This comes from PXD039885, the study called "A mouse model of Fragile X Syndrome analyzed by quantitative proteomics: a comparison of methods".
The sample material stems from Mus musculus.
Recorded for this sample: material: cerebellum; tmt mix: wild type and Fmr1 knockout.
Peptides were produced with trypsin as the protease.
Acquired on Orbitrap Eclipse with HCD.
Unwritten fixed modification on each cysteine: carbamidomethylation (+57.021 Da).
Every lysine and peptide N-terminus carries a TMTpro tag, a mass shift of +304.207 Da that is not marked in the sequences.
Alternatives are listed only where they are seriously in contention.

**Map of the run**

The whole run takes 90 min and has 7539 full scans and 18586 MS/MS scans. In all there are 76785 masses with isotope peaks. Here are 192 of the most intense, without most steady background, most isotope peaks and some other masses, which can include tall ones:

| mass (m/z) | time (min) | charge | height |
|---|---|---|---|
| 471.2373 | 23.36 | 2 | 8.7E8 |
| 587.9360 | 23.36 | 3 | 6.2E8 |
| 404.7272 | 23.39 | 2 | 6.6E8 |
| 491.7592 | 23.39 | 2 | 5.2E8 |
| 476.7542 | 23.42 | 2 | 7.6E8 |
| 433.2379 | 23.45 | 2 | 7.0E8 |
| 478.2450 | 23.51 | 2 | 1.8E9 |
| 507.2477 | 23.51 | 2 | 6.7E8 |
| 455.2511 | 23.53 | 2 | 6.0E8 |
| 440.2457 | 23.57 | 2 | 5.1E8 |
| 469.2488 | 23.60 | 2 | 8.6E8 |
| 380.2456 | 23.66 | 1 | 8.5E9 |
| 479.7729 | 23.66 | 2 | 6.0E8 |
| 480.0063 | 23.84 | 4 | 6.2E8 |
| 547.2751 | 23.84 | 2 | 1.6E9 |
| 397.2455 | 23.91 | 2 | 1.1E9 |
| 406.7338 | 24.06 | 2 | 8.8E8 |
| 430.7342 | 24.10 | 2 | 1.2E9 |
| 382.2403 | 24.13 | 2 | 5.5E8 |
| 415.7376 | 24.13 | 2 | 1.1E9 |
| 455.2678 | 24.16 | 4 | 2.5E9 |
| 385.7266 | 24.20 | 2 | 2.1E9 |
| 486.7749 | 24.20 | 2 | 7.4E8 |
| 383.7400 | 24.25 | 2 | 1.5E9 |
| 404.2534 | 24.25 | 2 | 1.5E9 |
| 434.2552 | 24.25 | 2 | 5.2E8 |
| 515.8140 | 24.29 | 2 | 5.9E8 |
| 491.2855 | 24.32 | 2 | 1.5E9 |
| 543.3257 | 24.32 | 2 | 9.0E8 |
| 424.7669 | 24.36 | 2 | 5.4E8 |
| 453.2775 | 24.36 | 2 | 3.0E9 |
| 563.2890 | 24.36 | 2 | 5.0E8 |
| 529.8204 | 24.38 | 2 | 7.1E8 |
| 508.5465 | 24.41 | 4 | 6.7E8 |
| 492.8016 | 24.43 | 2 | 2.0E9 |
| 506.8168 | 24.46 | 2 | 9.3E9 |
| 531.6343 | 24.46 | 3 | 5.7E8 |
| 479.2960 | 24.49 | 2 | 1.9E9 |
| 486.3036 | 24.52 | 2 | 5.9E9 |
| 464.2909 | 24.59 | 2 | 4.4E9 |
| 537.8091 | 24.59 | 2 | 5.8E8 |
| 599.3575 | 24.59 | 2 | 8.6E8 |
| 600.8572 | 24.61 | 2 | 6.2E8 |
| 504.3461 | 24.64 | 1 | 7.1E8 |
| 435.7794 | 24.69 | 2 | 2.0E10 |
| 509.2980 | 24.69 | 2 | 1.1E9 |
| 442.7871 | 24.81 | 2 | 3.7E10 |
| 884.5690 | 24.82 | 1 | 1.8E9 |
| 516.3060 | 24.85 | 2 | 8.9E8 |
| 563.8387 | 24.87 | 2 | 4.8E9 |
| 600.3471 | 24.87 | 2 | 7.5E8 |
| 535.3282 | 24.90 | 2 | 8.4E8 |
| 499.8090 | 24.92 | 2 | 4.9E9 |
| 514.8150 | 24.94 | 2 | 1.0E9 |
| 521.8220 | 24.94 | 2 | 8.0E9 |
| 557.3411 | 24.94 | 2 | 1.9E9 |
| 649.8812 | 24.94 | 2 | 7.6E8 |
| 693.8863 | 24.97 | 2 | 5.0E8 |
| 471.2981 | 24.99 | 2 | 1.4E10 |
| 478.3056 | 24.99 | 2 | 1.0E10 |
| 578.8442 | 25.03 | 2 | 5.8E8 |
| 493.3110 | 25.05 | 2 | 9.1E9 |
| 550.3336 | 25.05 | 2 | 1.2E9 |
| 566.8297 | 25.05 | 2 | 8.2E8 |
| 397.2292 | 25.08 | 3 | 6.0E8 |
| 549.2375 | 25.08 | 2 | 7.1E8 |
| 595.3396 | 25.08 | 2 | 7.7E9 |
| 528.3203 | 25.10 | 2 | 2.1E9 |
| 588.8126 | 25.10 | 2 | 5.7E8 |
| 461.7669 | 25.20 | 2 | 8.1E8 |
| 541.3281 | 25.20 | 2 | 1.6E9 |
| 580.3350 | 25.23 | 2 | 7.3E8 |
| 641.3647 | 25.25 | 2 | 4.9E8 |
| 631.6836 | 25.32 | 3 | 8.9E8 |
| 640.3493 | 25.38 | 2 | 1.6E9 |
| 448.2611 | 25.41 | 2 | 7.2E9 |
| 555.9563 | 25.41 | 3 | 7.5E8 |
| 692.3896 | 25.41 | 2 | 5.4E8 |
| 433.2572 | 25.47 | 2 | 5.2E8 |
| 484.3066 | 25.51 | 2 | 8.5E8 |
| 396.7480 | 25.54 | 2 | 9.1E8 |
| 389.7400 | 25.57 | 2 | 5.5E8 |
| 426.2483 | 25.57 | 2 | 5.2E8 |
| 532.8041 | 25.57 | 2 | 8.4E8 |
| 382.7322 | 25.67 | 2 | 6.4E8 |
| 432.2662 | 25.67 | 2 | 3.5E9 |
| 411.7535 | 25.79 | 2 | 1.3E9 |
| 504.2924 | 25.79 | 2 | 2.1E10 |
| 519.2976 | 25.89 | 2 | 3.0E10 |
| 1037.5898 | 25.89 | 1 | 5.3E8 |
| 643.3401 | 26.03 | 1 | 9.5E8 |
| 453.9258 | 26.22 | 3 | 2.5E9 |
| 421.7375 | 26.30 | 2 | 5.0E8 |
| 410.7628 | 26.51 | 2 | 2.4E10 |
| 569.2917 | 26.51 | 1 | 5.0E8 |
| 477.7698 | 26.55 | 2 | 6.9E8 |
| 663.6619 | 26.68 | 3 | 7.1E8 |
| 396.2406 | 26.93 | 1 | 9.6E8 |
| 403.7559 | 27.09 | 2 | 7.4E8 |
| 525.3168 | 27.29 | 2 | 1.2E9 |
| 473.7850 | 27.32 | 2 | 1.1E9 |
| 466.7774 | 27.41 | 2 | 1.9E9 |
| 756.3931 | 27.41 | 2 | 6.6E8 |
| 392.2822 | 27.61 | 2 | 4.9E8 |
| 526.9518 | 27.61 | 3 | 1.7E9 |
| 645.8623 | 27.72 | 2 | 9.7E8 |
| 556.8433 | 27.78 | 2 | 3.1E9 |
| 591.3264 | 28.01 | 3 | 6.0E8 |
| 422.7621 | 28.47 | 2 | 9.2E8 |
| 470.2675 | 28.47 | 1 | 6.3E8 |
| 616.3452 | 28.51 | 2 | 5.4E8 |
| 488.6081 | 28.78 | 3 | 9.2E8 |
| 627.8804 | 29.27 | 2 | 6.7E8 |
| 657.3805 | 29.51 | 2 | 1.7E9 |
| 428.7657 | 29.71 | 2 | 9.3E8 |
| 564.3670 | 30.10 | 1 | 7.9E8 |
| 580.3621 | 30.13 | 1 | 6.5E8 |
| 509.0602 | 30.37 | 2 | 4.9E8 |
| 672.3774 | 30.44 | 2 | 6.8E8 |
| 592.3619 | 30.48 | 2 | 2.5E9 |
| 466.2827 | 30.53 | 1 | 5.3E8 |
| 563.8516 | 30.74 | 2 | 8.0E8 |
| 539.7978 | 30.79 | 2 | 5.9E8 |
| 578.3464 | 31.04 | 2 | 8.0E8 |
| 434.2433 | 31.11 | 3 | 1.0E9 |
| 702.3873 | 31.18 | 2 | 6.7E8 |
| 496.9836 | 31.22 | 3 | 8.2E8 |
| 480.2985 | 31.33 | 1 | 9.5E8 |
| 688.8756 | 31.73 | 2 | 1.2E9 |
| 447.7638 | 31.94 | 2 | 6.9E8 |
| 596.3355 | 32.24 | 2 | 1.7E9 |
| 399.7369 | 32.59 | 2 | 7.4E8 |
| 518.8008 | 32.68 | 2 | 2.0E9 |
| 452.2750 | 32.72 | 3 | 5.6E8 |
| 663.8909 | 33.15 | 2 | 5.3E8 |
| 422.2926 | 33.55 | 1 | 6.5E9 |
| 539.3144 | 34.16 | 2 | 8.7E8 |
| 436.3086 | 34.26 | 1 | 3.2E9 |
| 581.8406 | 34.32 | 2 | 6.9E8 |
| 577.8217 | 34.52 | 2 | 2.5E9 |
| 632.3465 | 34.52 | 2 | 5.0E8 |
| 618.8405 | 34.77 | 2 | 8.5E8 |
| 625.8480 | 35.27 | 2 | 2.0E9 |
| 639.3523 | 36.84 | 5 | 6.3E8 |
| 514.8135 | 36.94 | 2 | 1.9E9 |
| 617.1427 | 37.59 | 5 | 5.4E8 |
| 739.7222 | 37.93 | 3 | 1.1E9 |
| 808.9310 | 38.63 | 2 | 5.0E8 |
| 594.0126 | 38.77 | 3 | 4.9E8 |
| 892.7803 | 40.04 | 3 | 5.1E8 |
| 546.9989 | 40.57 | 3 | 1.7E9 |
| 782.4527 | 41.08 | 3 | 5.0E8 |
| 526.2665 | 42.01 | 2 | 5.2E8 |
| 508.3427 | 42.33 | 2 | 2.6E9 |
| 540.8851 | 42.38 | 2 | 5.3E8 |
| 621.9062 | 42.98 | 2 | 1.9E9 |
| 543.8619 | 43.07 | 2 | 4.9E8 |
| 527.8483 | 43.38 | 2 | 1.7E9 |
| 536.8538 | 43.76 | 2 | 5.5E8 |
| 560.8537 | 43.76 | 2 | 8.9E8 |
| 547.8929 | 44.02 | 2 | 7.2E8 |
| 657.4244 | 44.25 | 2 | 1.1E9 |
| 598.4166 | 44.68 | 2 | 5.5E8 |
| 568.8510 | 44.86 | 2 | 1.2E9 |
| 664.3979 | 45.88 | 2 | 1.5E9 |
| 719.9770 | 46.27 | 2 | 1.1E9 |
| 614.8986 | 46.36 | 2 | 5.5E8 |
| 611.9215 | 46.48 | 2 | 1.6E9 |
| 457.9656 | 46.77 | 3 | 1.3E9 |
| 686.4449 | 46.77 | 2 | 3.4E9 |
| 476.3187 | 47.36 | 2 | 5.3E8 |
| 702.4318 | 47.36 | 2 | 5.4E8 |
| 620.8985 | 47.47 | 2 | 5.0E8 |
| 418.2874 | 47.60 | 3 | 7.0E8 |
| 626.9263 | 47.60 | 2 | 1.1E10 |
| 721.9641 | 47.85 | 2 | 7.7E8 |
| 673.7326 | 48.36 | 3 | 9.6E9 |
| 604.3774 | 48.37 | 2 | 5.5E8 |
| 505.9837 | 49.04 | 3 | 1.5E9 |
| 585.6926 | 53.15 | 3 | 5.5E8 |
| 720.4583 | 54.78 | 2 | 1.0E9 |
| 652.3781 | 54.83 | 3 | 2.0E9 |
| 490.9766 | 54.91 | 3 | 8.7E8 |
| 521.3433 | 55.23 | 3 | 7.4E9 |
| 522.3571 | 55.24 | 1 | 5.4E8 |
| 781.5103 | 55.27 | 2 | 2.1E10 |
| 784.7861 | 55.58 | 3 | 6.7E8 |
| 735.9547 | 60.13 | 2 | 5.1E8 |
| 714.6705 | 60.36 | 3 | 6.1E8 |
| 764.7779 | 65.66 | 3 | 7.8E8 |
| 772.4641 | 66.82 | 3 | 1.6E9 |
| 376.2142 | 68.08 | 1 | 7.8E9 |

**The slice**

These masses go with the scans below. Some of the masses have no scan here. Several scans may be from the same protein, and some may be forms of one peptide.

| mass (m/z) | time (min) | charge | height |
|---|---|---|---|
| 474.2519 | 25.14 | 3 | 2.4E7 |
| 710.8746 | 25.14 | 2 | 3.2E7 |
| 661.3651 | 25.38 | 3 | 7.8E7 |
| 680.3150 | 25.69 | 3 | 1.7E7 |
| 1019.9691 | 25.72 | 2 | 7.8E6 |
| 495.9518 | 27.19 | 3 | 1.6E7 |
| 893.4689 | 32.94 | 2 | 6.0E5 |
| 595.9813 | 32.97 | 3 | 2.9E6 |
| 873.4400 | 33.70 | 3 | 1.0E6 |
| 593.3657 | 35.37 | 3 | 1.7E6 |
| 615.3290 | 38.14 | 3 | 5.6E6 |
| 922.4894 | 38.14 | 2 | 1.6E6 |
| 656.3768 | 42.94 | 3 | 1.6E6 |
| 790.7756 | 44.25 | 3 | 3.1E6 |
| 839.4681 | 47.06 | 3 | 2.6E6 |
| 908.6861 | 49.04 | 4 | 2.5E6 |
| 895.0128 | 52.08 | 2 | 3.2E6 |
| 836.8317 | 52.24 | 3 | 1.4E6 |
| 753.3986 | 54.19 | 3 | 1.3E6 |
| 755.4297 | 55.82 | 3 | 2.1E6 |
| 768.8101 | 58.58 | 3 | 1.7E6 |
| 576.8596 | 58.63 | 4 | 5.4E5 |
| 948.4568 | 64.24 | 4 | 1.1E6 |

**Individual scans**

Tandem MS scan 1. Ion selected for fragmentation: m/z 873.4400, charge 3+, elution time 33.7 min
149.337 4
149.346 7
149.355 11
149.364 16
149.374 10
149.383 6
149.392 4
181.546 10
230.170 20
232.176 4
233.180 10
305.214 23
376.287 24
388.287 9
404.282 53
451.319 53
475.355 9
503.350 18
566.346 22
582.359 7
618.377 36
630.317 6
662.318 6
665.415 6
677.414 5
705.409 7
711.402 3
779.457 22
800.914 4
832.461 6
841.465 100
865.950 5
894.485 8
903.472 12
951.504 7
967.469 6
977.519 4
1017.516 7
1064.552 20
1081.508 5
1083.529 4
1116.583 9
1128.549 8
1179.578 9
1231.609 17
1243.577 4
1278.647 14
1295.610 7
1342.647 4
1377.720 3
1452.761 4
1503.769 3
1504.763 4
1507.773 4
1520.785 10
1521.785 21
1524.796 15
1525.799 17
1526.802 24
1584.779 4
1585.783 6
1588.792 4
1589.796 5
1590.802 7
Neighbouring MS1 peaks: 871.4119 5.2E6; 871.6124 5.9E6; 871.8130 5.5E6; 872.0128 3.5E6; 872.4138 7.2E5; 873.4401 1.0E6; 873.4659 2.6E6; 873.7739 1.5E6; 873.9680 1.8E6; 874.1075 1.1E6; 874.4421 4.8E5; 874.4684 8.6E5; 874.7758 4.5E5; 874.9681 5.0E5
Top hit: NRDVEM[+15.9949]GNSVIEENEMK
Certainty: strong
Assigned peaks:
ion	m/z
cleaved tag	305.214
y1	451.319
y2	582.359
b9 2+	662.318
y3	711.402
y6	1083.529
y7-NH3	1179.578
y8-NH3	1278.647
Looks chimeric with: VVDSM[+15.9949]DNVDK (2+), giving b2 503.350, y2 566.346, b3 618.377, y3 665.415, b4 705.409, y4 779.457, y5 894.485, b6 967.469, b7 1081.508, y7 1128.549, y8 1243.577, b9 1295.610, y9 1342.647

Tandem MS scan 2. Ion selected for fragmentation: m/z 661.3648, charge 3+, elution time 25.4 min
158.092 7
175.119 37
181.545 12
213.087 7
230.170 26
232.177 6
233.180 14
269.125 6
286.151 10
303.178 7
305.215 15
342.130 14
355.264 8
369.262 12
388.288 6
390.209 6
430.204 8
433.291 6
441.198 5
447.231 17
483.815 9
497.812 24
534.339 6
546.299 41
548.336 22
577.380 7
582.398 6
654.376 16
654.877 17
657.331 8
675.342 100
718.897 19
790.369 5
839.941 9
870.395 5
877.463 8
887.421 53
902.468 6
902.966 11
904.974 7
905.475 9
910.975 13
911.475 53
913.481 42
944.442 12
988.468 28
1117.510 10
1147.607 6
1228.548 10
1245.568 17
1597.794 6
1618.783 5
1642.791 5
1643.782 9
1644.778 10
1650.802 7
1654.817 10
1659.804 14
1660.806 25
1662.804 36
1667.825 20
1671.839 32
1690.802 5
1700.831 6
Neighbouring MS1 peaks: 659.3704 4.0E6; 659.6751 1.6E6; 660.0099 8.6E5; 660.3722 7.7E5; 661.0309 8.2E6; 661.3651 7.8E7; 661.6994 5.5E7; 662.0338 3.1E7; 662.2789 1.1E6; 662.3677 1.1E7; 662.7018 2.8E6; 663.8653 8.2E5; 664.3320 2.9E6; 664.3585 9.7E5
Top hit: KQETPDEVGSQR
Certainty: very strong
Assigned peaks:
ion	m/z
y1-NH3	158.092
y1	175.119
int PD	213.087
y2-NH3	286.151
y2	303.178
cleaved tag	305.215
int PDE	342.130
b1 2+	369.262
y3	390.209
y4-NH3	430.204
b2 2+	433.291
int PDEV	441.198
y4	447.231
b3 2+	497.812
y5	546.299
b4 2+	548.336
b6 2+	654.376
b6 2+ isotope	654.877
y6-H2O	657.331
y6	675.342
b7 2+	718.897
y7	790.369
y8-NH3	870.395
y8	887.421
y9	988.468
y10	1117.510
y11-NH3	1228.548
y11	1245.568

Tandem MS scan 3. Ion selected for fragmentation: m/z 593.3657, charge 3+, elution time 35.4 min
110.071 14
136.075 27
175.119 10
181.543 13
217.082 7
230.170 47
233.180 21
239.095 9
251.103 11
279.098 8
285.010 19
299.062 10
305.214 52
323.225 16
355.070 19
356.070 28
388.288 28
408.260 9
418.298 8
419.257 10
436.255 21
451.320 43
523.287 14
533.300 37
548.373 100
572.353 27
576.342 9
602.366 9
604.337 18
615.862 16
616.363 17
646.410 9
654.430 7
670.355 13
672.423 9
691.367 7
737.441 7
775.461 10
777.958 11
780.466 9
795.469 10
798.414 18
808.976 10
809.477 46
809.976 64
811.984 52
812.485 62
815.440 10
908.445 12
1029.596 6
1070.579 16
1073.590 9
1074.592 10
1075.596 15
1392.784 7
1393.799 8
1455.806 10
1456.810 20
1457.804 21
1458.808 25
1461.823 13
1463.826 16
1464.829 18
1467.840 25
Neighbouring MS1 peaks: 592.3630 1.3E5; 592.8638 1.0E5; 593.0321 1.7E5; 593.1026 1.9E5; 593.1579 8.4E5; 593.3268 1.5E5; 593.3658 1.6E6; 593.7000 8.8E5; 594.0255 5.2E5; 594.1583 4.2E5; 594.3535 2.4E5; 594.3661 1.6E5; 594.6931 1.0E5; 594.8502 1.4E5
Top hit: MSFQKPK
Certainty: very strong
Assigned peaks:
ion	m/z
cleaved tag	305.214
a1	408.260
b1	436.255
y1	451.320
b2	523.287
y2	548.373
b5 2+	615.862
b5 2+ isotope	616.363
b3	670.355
b4	798.414

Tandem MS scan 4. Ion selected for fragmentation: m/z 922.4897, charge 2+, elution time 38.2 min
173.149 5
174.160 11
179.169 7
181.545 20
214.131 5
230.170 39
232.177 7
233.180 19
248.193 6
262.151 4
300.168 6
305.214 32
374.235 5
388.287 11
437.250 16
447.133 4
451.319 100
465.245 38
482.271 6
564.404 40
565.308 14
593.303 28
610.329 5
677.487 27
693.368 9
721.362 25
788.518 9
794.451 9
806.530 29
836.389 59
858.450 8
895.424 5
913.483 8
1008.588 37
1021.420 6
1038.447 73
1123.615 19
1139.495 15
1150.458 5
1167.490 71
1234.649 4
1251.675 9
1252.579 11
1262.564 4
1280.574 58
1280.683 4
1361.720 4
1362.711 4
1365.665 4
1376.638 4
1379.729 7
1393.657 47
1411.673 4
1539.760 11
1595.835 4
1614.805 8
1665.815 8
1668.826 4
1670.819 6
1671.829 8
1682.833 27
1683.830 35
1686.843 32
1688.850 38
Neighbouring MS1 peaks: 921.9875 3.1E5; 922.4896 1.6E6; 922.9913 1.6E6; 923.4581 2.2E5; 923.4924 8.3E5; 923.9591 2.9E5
Top hit: CQQDSDELLK
Certainty: very strong
Assigned peaks:
ion	m/z
cleaved tag	305.214
a1	437.250
int DSDE	447.133
y1	451.319
b1	465.245
y2	564.404
a2	565.308
b2	593.303
y3	677.487
a3	693.368
b3	721.362
y4-H2O	788.518
y4	806.530
b4	836.389
prec-H2O 2+	913.483
y6	1008.588
b6-NH3	1021.420
b6	1038.447
y7	1123.615
a7	1139.495
b7-NH3	1150.458
b7	1167.490
y8-NH3	1234.649
y8	1251.675
a8	1252.579
b8-H2O	1262.564
b8	1280.574
y9-H2O	1361.720
y9-NH3	1362.711
a9	1365.665
b9-NH3	1376.638
y9	1379.729
b9	1393.657

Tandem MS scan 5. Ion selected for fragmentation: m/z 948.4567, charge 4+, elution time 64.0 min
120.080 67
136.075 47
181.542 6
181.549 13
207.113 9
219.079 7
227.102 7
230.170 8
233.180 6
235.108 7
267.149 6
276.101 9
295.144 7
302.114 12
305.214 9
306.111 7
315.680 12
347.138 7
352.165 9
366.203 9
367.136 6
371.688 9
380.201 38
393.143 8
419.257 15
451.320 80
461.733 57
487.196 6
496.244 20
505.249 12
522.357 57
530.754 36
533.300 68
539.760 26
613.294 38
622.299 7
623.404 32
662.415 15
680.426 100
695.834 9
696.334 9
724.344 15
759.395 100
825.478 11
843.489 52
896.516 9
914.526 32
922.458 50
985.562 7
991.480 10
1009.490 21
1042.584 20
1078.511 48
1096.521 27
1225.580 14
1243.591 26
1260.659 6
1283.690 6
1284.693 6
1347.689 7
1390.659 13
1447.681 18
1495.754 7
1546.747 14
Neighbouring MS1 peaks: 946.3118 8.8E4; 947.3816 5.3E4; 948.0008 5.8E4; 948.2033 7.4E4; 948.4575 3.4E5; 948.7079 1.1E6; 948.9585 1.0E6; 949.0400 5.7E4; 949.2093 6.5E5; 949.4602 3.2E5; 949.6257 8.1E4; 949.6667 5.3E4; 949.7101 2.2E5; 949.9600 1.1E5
Top hit: NNPEYSSFFGVMGASSAM[+15.9949]VFSAM[+15.9949]GAAYGTAK
Certainty: weak
Competing matches: NNPEYSSFFGVM[+15.9949]GASSAMVFSAM[+15.9949]GAAYGTAK (weak)
Assigned peaks for the leading candidate:
ion	m/z
F immonium	120.080
Y immonium	136.075
int SF-CO	207.113
int AM[+15.9949]	219.079
int PE	227.102
int SF	235.108
int FF-CO	267.149
int AM[+15.9949]G	276.101
int FF	295.144
cleaved tag	305.214
int SAM[+15.9949]	306.111
int MGAS	347.138
int FFG	352.165
int SSAM[+15.9949]	393.143
b1	419.257
y1	451.320
y2	522.357
b2	533.300
y3	623.404
y4-H2O	662.415
y4	680.426
b4	759.395
y5-H2O	825.478
y5	843.489
y6-H2O	896.516
y6	914.526
b5	922.458
y7	985.562
b6-H2O	991.480
b6	1009.490
y8	1042.584
b7-H2O	1078.511
b7	1096.521
b8-H2O	1225.580
b8	1243.591
y10	1260.659
y11-CH4SO	1283.690
y11-CH4SO isotope	1284.693
y11	1347.689
b9	1390.659
b10	1447.681
b11	1546.747

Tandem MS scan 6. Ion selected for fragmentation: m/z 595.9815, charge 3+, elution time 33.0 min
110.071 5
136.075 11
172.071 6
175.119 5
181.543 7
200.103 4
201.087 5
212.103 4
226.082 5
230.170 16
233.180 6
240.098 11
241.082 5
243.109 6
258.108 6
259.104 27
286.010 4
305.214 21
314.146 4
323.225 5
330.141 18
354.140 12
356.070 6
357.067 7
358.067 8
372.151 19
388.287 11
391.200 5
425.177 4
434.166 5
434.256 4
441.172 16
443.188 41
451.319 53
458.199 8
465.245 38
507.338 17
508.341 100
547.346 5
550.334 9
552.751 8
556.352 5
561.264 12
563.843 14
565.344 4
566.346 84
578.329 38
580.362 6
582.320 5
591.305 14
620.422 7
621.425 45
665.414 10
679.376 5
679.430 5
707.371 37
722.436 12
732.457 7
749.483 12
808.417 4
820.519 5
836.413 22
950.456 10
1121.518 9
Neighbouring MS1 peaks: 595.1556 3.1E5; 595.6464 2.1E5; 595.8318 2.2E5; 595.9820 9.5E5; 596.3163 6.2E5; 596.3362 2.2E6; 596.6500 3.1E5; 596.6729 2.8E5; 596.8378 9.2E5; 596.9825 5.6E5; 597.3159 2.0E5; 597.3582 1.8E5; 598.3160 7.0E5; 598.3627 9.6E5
Top hit: CLEENNGVDK
Certainty: strong
Competing matches: CIEENNGVDK (very weak)
Assigned peaks for the leading candidate:
ion	m/z
cleaved tag	305.214
y1	451.319
b1	465.245
a2	550.334
y2	566.346
b2	578.329
y3	665.414
a3	679.376
b3	707.371
y4	722.436
a4	808.417
b4	836.413
b5	950.456
b7	1121.518

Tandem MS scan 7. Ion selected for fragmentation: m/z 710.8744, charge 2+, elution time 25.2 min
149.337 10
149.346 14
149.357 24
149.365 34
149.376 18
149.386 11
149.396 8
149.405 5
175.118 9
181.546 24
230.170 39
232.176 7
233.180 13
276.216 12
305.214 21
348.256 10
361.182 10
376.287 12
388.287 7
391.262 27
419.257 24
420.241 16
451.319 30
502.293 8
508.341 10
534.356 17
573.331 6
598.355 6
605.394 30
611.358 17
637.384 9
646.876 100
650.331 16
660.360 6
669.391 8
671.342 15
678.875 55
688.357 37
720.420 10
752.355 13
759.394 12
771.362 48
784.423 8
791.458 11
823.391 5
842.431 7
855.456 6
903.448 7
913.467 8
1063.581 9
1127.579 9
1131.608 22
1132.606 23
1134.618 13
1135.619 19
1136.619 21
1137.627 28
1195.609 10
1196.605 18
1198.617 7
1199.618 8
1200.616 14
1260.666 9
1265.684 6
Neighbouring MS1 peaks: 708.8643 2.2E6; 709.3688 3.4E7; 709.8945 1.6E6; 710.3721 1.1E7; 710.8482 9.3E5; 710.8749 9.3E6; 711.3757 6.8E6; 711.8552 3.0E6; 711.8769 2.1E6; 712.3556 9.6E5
Top hit: NM[+15.9949]ADAM[+15.9949]K
Certainty: strong
Assigned peaks:
ion	m/z
cleaved tag	305.214
a1	391.262
b1	419.257
y1	451.319
b2-CH4SO	502.293
y2-CH4SO	534.356
b3-CH4SO	573.331
y2	598.355
y3-CH4SO	605.394
y3	669.391
prec-CH4SO 2+	678.875
b4-CH4SO	688.357
y4-CH4SO	720.420
b4	752.355
b5-CH4SO	759.394
y4	784.423
y5-CH4SO	791.458
b5	823.391
y5	855.456

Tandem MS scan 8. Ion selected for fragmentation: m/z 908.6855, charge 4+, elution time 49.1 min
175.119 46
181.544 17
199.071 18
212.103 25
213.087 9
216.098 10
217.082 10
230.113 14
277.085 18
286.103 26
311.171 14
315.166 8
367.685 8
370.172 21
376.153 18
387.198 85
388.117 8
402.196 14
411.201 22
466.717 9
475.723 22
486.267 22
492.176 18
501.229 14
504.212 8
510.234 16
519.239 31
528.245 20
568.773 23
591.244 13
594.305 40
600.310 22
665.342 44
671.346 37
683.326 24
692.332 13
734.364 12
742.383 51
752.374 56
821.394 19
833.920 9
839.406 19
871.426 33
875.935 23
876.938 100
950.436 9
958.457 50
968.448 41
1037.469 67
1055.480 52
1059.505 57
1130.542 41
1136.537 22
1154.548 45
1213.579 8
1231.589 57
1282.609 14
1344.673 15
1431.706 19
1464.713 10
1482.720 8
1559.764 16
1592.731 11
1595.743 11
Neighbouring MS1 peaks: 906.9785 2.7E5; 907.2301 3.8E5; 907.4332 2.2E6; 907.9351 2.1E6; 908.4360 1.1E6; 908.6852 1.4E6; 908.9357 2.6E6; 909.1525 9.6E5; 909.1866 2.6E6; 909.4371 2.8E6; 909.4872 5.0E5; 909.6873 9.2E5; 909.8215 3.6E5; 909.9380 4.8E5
Top hit: SSDASSESVQTVSQM[+15.9949]EVQSLTATSEAANVPDR
Certainty: very strong
Assigned peaks:
ion	m/z
y1	175.119
int SE-H2O	199.071
int QT-H2O	212.103
int PD	213.087
int SQ	216.098
int SE	217.082
int QT	230.113
int M[+15.9949]E	277.085
int NVP	311.171
int SVQ	315.166
y3-NH3	370.172
int M[+15.9949]EV	376.153
y3	387.198
y4	486.267
int SQM[+15.9949]E	492.176
int QM[+15.9949]EV	504.212
b3	594.305
y5	600.310
b4	665.342
y6	671.346
b5-H2O	734.364
y7	742.383
b5	752.374
b6-H2O	821.394
b6	839.406
y8	871.426
b7-H2O	950.436
y9	958.457
b7	968.448
b8-H2O	1037.469
b8	1055.480
y10	1059.505
y11	1130.542
b9-H2O	1136.537
b9	1154.548
y12-H2O	1213.579
y12	1231.589
b10	1282.609
y13	1344.673
y14	1431.706
b12-H2O	1464.713
b12	1482.720
y15	1559.764

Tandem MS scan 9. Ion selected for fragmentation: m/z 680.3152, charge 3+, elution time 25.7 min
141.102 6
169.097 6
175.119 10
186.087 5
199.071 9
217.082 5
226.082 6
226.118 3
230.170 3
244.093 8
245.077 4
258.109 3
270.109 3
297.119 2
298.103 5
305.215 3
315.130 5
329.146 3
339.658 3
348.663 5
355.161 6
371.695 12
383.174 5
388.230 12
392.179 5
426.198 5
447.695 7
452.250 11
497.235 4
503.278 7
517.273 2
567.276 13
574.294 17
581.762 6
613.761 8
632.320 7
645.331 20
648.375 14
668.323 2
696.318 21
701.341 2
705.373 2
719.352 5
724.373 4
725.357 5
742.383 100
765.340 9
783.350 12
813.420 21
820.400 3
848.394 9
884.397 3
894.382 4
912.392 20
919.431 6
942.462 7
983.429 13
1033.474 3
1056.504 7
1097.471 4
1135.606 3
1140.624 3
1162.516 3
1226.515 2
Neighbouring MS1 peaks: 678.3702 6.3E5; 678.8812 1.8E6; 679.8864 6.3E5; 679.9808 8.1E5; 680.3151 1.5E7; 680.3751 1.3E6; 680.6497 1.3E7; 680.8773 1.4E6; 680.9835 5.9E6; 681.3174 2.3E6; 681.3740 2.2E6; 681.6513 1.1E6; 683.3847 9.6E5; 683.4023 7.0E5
Top hit: M[+15.9949]DESEANEAPAGEAAAR
Certainty: very strong
Assigned peaks:
ion	m/z
int AP-CO	141.102
int AP	169.097
y1	175.119
int AN	186.087
int ES-H2O	199.071
int ES	217.082
int NE-H2O	226.082
int PAG	226.118
int NE	244.093
int DE	245.077
int AGE	258.109
int EAN-H2O	297.119
cleaved tag	305.215
int EAN	315.130
int AGEA	329.146
int PAGE	355.161
y8 2+	371.695
y4	388.230
int PAGEA	426.198
b1	452.250
int PAGEAA	497.235
b2-CH4SO	503.278
y5	517.273
b2	567.276
y6	574.294
b3-CH4SO	632.320
y7	645.331
a3	668.323
b3	696.318
b4-CH4SO	719.352
y8-H2O	724.373
y8-NH3	725.357
y8	742.383
b4-H2O	765.340
b4	783.350
y9	813.420
b5-CH4SO	848.394
a5	884.397
b5-H2O	894.382
b5	912.392
b6-CH4SO	919.431
y10	942.462
b6	983.429
b7-CH4SO	1033.474
y11	1056.504
b7	1097.471
b8-CH4SO	1162.516
b8	1226.515

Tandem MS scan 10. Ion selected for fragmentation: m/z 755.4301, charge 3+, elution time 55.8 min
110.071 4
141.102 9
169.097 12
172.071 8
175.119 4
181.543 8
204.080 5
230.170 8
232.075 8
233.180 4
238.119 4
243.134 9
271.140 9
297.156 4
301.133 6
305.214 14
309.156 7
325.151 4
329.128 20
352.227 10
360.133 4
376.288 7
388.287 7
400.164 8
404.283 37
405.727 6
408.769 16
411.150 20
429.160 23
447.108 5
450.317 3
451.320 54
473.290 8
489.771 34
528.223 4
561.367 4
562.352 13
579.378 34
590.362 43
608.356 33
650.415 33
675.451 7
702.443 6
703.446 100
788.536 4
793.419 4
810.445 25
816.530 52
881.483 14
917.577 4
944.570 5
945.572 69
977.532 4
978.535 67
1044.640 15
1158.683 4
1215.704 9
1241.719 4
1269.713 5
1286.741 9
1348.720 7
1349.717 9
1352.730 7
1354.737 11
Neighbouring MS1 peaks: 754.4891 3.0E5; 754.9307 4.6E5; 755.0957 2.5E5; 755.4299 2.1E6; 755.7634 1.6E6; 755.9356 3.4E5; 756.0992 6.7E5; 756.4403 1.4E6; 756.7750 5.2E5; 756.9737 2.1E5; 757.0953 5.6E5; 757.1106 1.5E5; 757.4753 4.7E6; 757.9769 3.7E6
Top hit: VWLIEVNGAPACAQK
Certainty: very strong
Assigned peaks:
ion	m/z
int AP-CO	141.102
int AP	169.097
int NG	172.071
int AC-CO	204.080
int AC	232.075
int IE	243.134
int VNG	271.140
int GAPA	297.156
cleaved tag	305.214
int PAC	329.128
int CAQ	360.133
a1	376.288
int APAC	400.164
b1	404.283
y4 2+	405.727
y1	451.320
y6 2+	489.771
int PACAQ	528.223
y2-H2O	561.367
y2-NH3	562.352
y2	579.378
b2	590.362
y3	650.415
a3	675.451
b3	703.446
a4	788.536
y4-NH3	793.419
y4	810.445
b4	816.530
y5	881.483
a5	917.577
b5	945.572
y6	978.535
b6	1044.640
b7	1158.683
b8	1215.704
b9-NH3	1269.713
b9	1286.741

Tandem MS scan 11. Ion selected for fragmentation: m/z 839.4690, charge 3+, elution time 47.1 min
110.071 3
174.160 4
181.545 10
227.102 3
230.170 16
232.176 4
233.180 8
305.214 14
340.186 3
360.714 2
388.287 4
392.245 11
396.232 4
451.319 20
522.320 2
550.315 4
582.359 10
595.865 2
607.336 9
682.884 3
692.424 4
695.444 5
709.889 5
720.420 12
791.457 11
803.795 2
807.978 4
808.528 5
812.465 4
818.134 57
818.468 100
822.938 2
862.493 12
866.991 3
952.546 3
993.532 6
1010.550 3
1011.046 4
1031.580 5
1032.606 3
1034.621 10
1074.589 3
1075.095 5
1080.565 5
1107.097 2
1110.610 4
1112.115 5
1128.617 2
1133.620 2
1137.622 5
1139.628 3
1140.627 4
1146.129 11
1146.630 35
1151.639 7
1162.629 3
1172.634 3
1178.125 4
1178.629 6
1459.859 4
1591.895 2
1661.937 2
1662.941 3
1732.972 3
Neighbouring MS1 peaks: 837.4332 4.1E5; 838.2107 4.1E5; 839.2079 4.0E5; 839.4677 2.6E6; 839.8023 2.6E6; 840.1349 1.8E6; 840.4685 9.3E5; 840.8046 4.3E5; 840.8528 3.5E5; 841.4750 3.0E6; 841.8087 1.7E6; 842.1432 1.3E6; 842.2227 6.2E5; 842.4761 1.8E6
Top hit: SGTGIAAMSVM[+15.9949]RPELIMK
Certainty: very strong
Assigned peaks:
ion	m/z
cleaved tag	305.214
int PEL	340.186
b1	392.245
y1	451.319
a3	522.320
b3	550.315
y2	582.359
y7 2+	595.865
b4	607.336
a5	692.424
y3	695.444
b5	720.420
b6	791.457
y4	808.528
prec-CH4SO 3+	818.134
prec-CH4SO 3+ isotope	818.468
b7	862.493
b8	993.532
y6	1034.621
b9	1080.565
y10-CH4SO	1459.859
y12-CH4SO	1661.937
y12-CH4SO isotope	1662.941
y13-CH4SO	1732.972

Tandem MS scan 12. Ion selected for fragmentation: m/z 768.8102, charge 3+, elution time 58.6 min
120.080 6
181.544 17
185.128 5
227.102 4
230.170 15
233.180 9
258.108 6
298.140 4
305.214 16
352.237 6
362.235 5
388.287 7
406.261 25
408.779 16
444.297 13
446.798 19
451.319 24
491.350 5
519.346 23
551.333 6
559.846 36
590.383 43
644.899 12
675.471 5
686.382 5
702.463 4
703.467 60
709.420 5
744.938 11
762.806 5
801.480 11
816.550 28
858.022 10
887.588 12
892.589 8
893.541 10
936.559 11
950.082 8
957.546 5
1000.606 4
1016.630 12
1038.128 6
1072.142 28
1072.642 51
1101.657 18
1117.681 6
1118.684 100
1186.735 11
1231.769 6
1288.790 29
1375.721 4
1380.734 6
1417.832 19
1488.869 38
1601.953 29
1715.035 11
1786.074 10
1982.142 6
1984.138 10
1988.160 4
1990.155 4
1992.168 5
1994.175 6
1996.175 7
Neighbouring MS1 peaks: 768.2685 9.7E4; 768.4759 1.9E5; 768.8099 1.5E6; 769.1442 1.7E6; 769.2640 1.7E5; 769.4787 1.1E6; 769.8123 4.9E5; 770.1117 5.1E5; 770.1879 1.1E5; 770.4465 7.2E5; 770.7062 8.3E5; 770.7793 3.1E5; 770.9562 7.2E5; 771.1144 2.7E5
Top hit: TIAIIAEGIPEALTRK
Certainty: very strong
Assigned peaks:
ion	m/z
int IA	185.128
int PE	227.102
int AEG	258.108
int PEA	298.140
cleaved tag	305.214
b1	406.261
y5 2+	446.798
y1	451.319
a2	491.350
b2	519.346
y7-NH3 2+	551.333
y7 2+	559.846
b3	590.383
y9 2+	644.899
a4	675.471
b4	703.467
y10 2+	709.420
y11 2+	744.938
prec-H2O 3+	762.806
y12 2+	801.480
b5	816.550
y13 2+	858.022
b6	887.588
y5	892.589
y14 2+	893.541
y15 2+	950.082
b7	1016.630
y7-NH3	1101.657
y7	1118.684
b9	1186.735
y8	1231.769
y9	1288.790
y10	1417.832
y11	1488.869
y12	1601.953
y13	1715.035
y14	1786.074

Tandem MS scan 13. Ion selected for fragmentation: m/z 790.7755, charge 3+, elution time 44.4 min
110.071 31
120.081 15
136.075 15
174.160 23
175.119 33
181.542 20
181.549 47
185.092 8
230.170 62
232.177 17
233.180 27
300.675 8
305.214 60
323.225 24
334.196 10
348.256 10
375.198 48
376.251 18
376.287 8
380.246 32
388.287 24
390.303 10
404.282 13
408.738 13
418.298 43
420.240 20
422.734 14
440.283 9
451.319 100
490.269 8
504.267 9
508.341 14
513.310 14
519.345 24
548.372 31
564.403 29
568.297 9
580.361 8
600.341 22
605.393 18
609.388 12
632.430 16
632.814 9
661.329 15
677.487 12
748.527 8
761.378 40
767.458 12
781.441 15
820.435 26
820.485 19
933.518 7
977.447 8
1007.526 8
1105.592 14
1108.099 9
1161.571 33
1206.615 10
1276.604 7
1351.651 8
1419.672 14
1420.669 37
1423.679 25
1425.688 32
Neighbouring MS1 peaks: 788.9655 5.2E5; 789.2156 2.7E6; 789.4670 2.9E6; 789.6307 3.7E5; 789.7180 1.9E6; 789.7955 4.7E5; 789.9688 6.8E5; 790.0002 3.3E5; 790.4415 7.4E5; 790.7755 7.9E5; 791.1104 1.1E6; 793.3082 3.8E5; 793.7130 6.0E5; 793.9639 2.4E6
Top hit: AHSPFYQEGVSNALLK as its M+1 isotope
Certainty: very strong
Assigned peaks:
ion	m/z
H immonium	110.071
F immonium	120.081
Y immonium	136.075
b3 2+	300.675
cleaved tag	305.214
a1	348.256
b1	376.251
b5 2+	422.734
y1	451.319
b6 2+	504.267
b2	513.310
y2	564.403
b7 2+	568.297
b3	600.341
b8 2+	632.814
b9 2+	661.329
y3	677.487
y4	748.527
b6	1007.526

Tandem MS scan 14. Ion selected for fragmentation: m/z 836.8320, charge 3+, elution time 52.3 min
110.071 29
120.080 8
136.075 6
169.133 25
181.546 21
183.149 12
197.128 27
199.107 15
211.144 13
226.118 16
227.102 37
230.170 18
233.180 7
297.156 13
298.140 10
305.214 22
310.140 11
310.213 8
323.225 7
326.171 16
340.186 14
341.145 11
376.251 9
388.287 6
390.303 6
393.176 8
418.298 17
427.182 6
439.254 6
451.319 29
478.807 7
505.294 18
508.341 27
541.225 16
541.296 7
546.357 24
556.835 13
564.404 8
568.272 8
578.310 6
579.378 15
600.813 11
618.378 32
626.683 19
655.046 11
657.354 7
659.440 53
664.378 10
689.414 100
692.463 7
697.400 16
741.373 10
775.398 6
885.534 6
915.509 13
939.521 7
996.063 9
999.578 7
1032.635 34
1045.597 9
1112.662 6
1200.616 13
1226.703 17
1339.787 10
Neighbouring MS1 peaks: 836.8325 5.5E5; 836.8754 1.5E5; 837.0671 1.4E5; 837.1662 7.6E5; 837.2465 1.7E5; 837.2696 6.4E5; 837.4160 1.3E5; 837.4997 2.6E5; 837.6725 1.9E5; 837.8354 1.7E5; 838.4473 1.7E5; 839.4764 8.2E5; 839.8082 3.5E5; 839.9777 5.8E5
Top hit: LQLPENLNIHPVGSLAGK
Certainty: very strong
Assigned peaks:
ion	m/z
H immonium	110.071
cleaved tag	305.214
int LPE	340.186
int PEN	341.145
a1	390.303
b1	418.298
y1	451.319
y2	508.341
b2	546.357
int PENLN	568.272
y3	579.378
y16 3+	655.046
b3	659.440
y4	692.463
b5	885.534
b6	999.578
y8	1032.635
b7	1112.662
b8	1226.703
b9	1339.787

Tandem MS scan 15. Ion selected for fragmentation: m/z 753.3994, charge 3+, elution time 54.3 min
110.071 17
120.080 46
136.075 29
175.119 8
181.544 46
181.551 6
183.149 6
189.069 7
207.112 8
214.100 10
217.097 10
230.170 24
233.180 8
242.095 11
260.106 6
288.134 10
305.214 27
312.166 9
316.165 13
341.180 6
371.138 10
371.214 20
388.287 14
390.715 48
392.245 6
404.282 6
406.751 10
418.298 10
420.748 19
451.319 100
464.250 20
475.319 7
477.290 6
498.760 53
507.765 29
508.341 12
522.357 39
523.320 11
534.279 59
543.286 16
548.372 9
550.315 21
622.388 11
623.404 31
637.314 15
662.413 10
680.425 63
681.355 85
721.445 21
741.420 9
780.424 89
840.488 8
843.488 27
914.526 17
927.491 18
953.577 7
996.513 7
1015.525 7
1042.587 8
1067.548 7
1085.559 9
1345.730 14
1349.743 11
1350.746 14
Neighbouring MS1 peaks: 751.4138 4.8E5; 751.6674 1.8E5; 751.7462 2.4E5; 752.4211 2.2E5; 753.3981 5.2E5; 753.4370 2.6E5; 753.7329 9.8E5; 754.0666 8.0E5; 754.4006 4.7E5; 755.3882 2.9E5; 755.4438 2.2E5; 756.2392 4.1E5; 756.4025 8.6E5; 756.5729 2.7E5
Top hit: SSAMVFSAMGAAYGTAK
Certainty: very strong
Assigned peaks:
ion	m/z
F immonium	120.080
Y immonium	136.075
int MG	189.069
int AMG	260.106
cleaved tag	305.214
b1	392.245
y1	451.319
y2	522.357
b3	550.315
y3	623.404
y4-H2O	662.413
y4	680.425
b4	681.355
b5	780.424
y5	843.488
y6	914.526
b6	927.491
b7-H2O	996.513
y8	1042.587
b8-H2O	1067.548
b8	1085.559

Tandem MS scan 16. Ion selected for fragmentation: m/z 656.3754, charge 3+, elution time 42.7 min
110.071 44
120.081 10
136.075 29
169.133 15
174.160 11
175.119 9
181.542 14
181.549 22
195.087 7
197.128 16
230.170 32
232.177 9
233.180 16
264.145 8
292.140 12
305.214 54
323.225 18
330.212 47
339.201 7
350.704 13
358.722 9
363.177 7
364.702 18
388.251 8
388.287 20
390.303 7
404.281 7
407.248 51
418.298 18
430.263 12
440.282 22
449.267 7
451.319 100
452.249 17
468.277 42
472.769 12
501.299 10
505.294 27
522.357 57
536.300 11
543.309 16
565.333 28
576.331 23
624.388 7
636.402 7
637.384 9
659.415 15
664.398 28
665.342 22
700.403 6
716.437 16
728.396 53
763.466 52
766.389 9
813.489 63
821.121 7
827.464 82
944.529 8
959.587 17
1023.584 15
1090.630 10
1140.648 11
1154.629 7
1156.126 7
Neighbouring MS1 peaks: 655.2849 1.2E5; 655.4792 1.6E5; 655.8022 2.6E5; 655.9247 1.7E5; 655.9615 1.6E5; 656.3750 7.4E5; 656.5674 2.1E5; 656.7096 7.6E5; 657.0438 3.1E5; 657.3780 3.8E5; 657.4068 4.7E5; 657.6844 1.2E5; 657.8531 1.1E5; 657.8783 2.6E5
Top hit: M[+15.9949]LYVPVMPGHAK
Certainty: very strong
Assigned peaks:
ion	m/z
H immonium	110.071
Y immonium	136.075
int VP-CO	169.133
int GH	195.087
int VP	197.128
int PGH	292.140
cleaved tag	305.214
y3 2+	330.212
y4 2+	358.722
int PGHA	363.177
y5 2+	407.248
y1	451.319
b1	452.249
y6 2+	472.769
y2	522.357
b2	565.333
y3	659.415
b3-CH4SO	664.398
a3	700.403
y4	716.437
b3	728.396
b4-CH4SO	763.466
y5	813.489
b4	827.464
y6	944.529
b6-CH4SO	959.587
b6	1023.584
b7-CH4SO	1090.630
y8	1140.648
b7	1154.629

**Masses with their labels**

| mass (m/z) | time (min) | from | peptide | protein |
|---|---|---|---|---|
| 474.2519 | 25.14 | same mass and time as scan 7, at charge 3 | NM[+15.9949]ADAM[+15.9949]K | Acly |
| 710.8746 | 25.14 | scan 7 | NM[+15.9949]ADAM[+15.9949]K | Acly |
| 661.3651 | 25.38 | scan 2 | KQETPDEVGSQR | Prkce |
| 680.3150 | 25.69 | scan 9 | M[+15.9949]DESEANEAPAGEAAAR | Oxr1 |
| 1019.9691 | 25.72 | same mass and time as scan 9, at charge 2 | M[+15.9949]DESEANEAPAGEAAAR | Oxr1 |
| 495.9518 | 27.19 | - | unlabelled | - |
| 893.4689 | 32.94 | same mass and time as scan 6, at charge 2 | CLEENNGVDK | Slc1a3 (or a close relative) |
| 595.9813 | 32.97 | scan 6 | CLEENNGVDK | Slc1a3 (or a close relative) |
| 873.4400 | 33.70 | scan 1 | NRDVEM[+15.9949]GNSVIEENEMK | Slc1a3 |
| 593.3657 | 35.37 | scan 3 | MSFQKPK | Oxr1 |
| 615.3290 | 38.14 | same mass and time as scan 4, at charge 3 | CQQDSDELLK | Uba6 |
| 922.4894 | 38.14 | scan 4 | CQQDSDELLK | Uba6 |
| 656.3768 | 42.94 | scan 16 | M[+15.9949]LYVPVMPGHAK | Uba6 |
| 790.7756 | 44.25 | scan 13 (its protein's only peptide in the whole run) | AHSPFYQEGVSNALLK as its M+1 isotope | Asb6 (rests on one peptide) |
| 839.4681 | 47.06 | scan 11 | SGTGIAAMSVM[+15.9949]RPELIMK | Atp6v0c |
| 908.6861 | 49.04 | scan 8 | SSDASSESVQTVSQM[+15.9949]EVQSLTATSEAANVPDR | Oxr1 |
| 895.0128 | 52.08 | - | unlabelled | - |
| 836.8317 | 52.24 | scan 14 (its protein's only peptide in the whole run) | LQLPENLNIHPVGSLAGK | Asb6 (rests on one peptide) |
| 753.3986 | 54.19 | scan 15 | SSAMVFSAMGAAYGTAK | Atp6v0c |
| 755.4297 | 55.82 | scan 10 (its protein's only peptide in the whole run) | VWLIEVNGAPACAQK | Ttl (rests on one peptide) |
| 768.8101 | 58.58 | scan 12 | TIAIIAEGIPEALTRK | Acly |
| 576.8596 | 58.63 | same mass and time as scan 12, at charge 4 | TIAIIAEGIPEALTRK | Acly |
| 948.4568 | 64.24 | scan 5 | NNPEYSSFFGVMGASSAM[+15.9949]VFSAM[+15.9949]GAAYGTAK (site uncertain) | Atp6v0c |

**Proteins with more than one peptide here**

- Scans 1 and 6: 2 peptides of Excitatory amino acid transporter 1 (Slc1a3, P56564). These scans cover residues 375-384 and 504-520 of its 543 residues. 1 of the peptides could also come from a close relative.
- Scans 3, 8 and 9: 3 peptides of Oxidation resistance protein 1 (Oxr1, Q4KMM3). These scans cover residues 89-95, 362-393 and 626-642 of its 866 residues.
- Scans 4 and 16: 2 peptides of Ubiquitin-like modifier-activating enzyme 6 (Uba6, Q8C7R4). These scans cover residues 347-356 and 992-1003 of its 1053 residues.
- Scans 5, 11 and 15: 3 peptides of V-type proton ATPase 16 kDa proteolipid subunit c (Atp6v0c, P63082). These scans cover residues 6-54 of its 155 residues.
- Scans 7 and 12: 2 peptides of ATP-citrate synthase (Acly, Q91V92). These scans cover residues 545-551 and 583-598 of its 1091 residues.
- Scans 13 and 14: 2 peptides of Ankyrin repeat and SOCS box protein 6 (Asb6, Q91ZU1). These scans cover residues 58-73 and 338-355 of its 418 residues.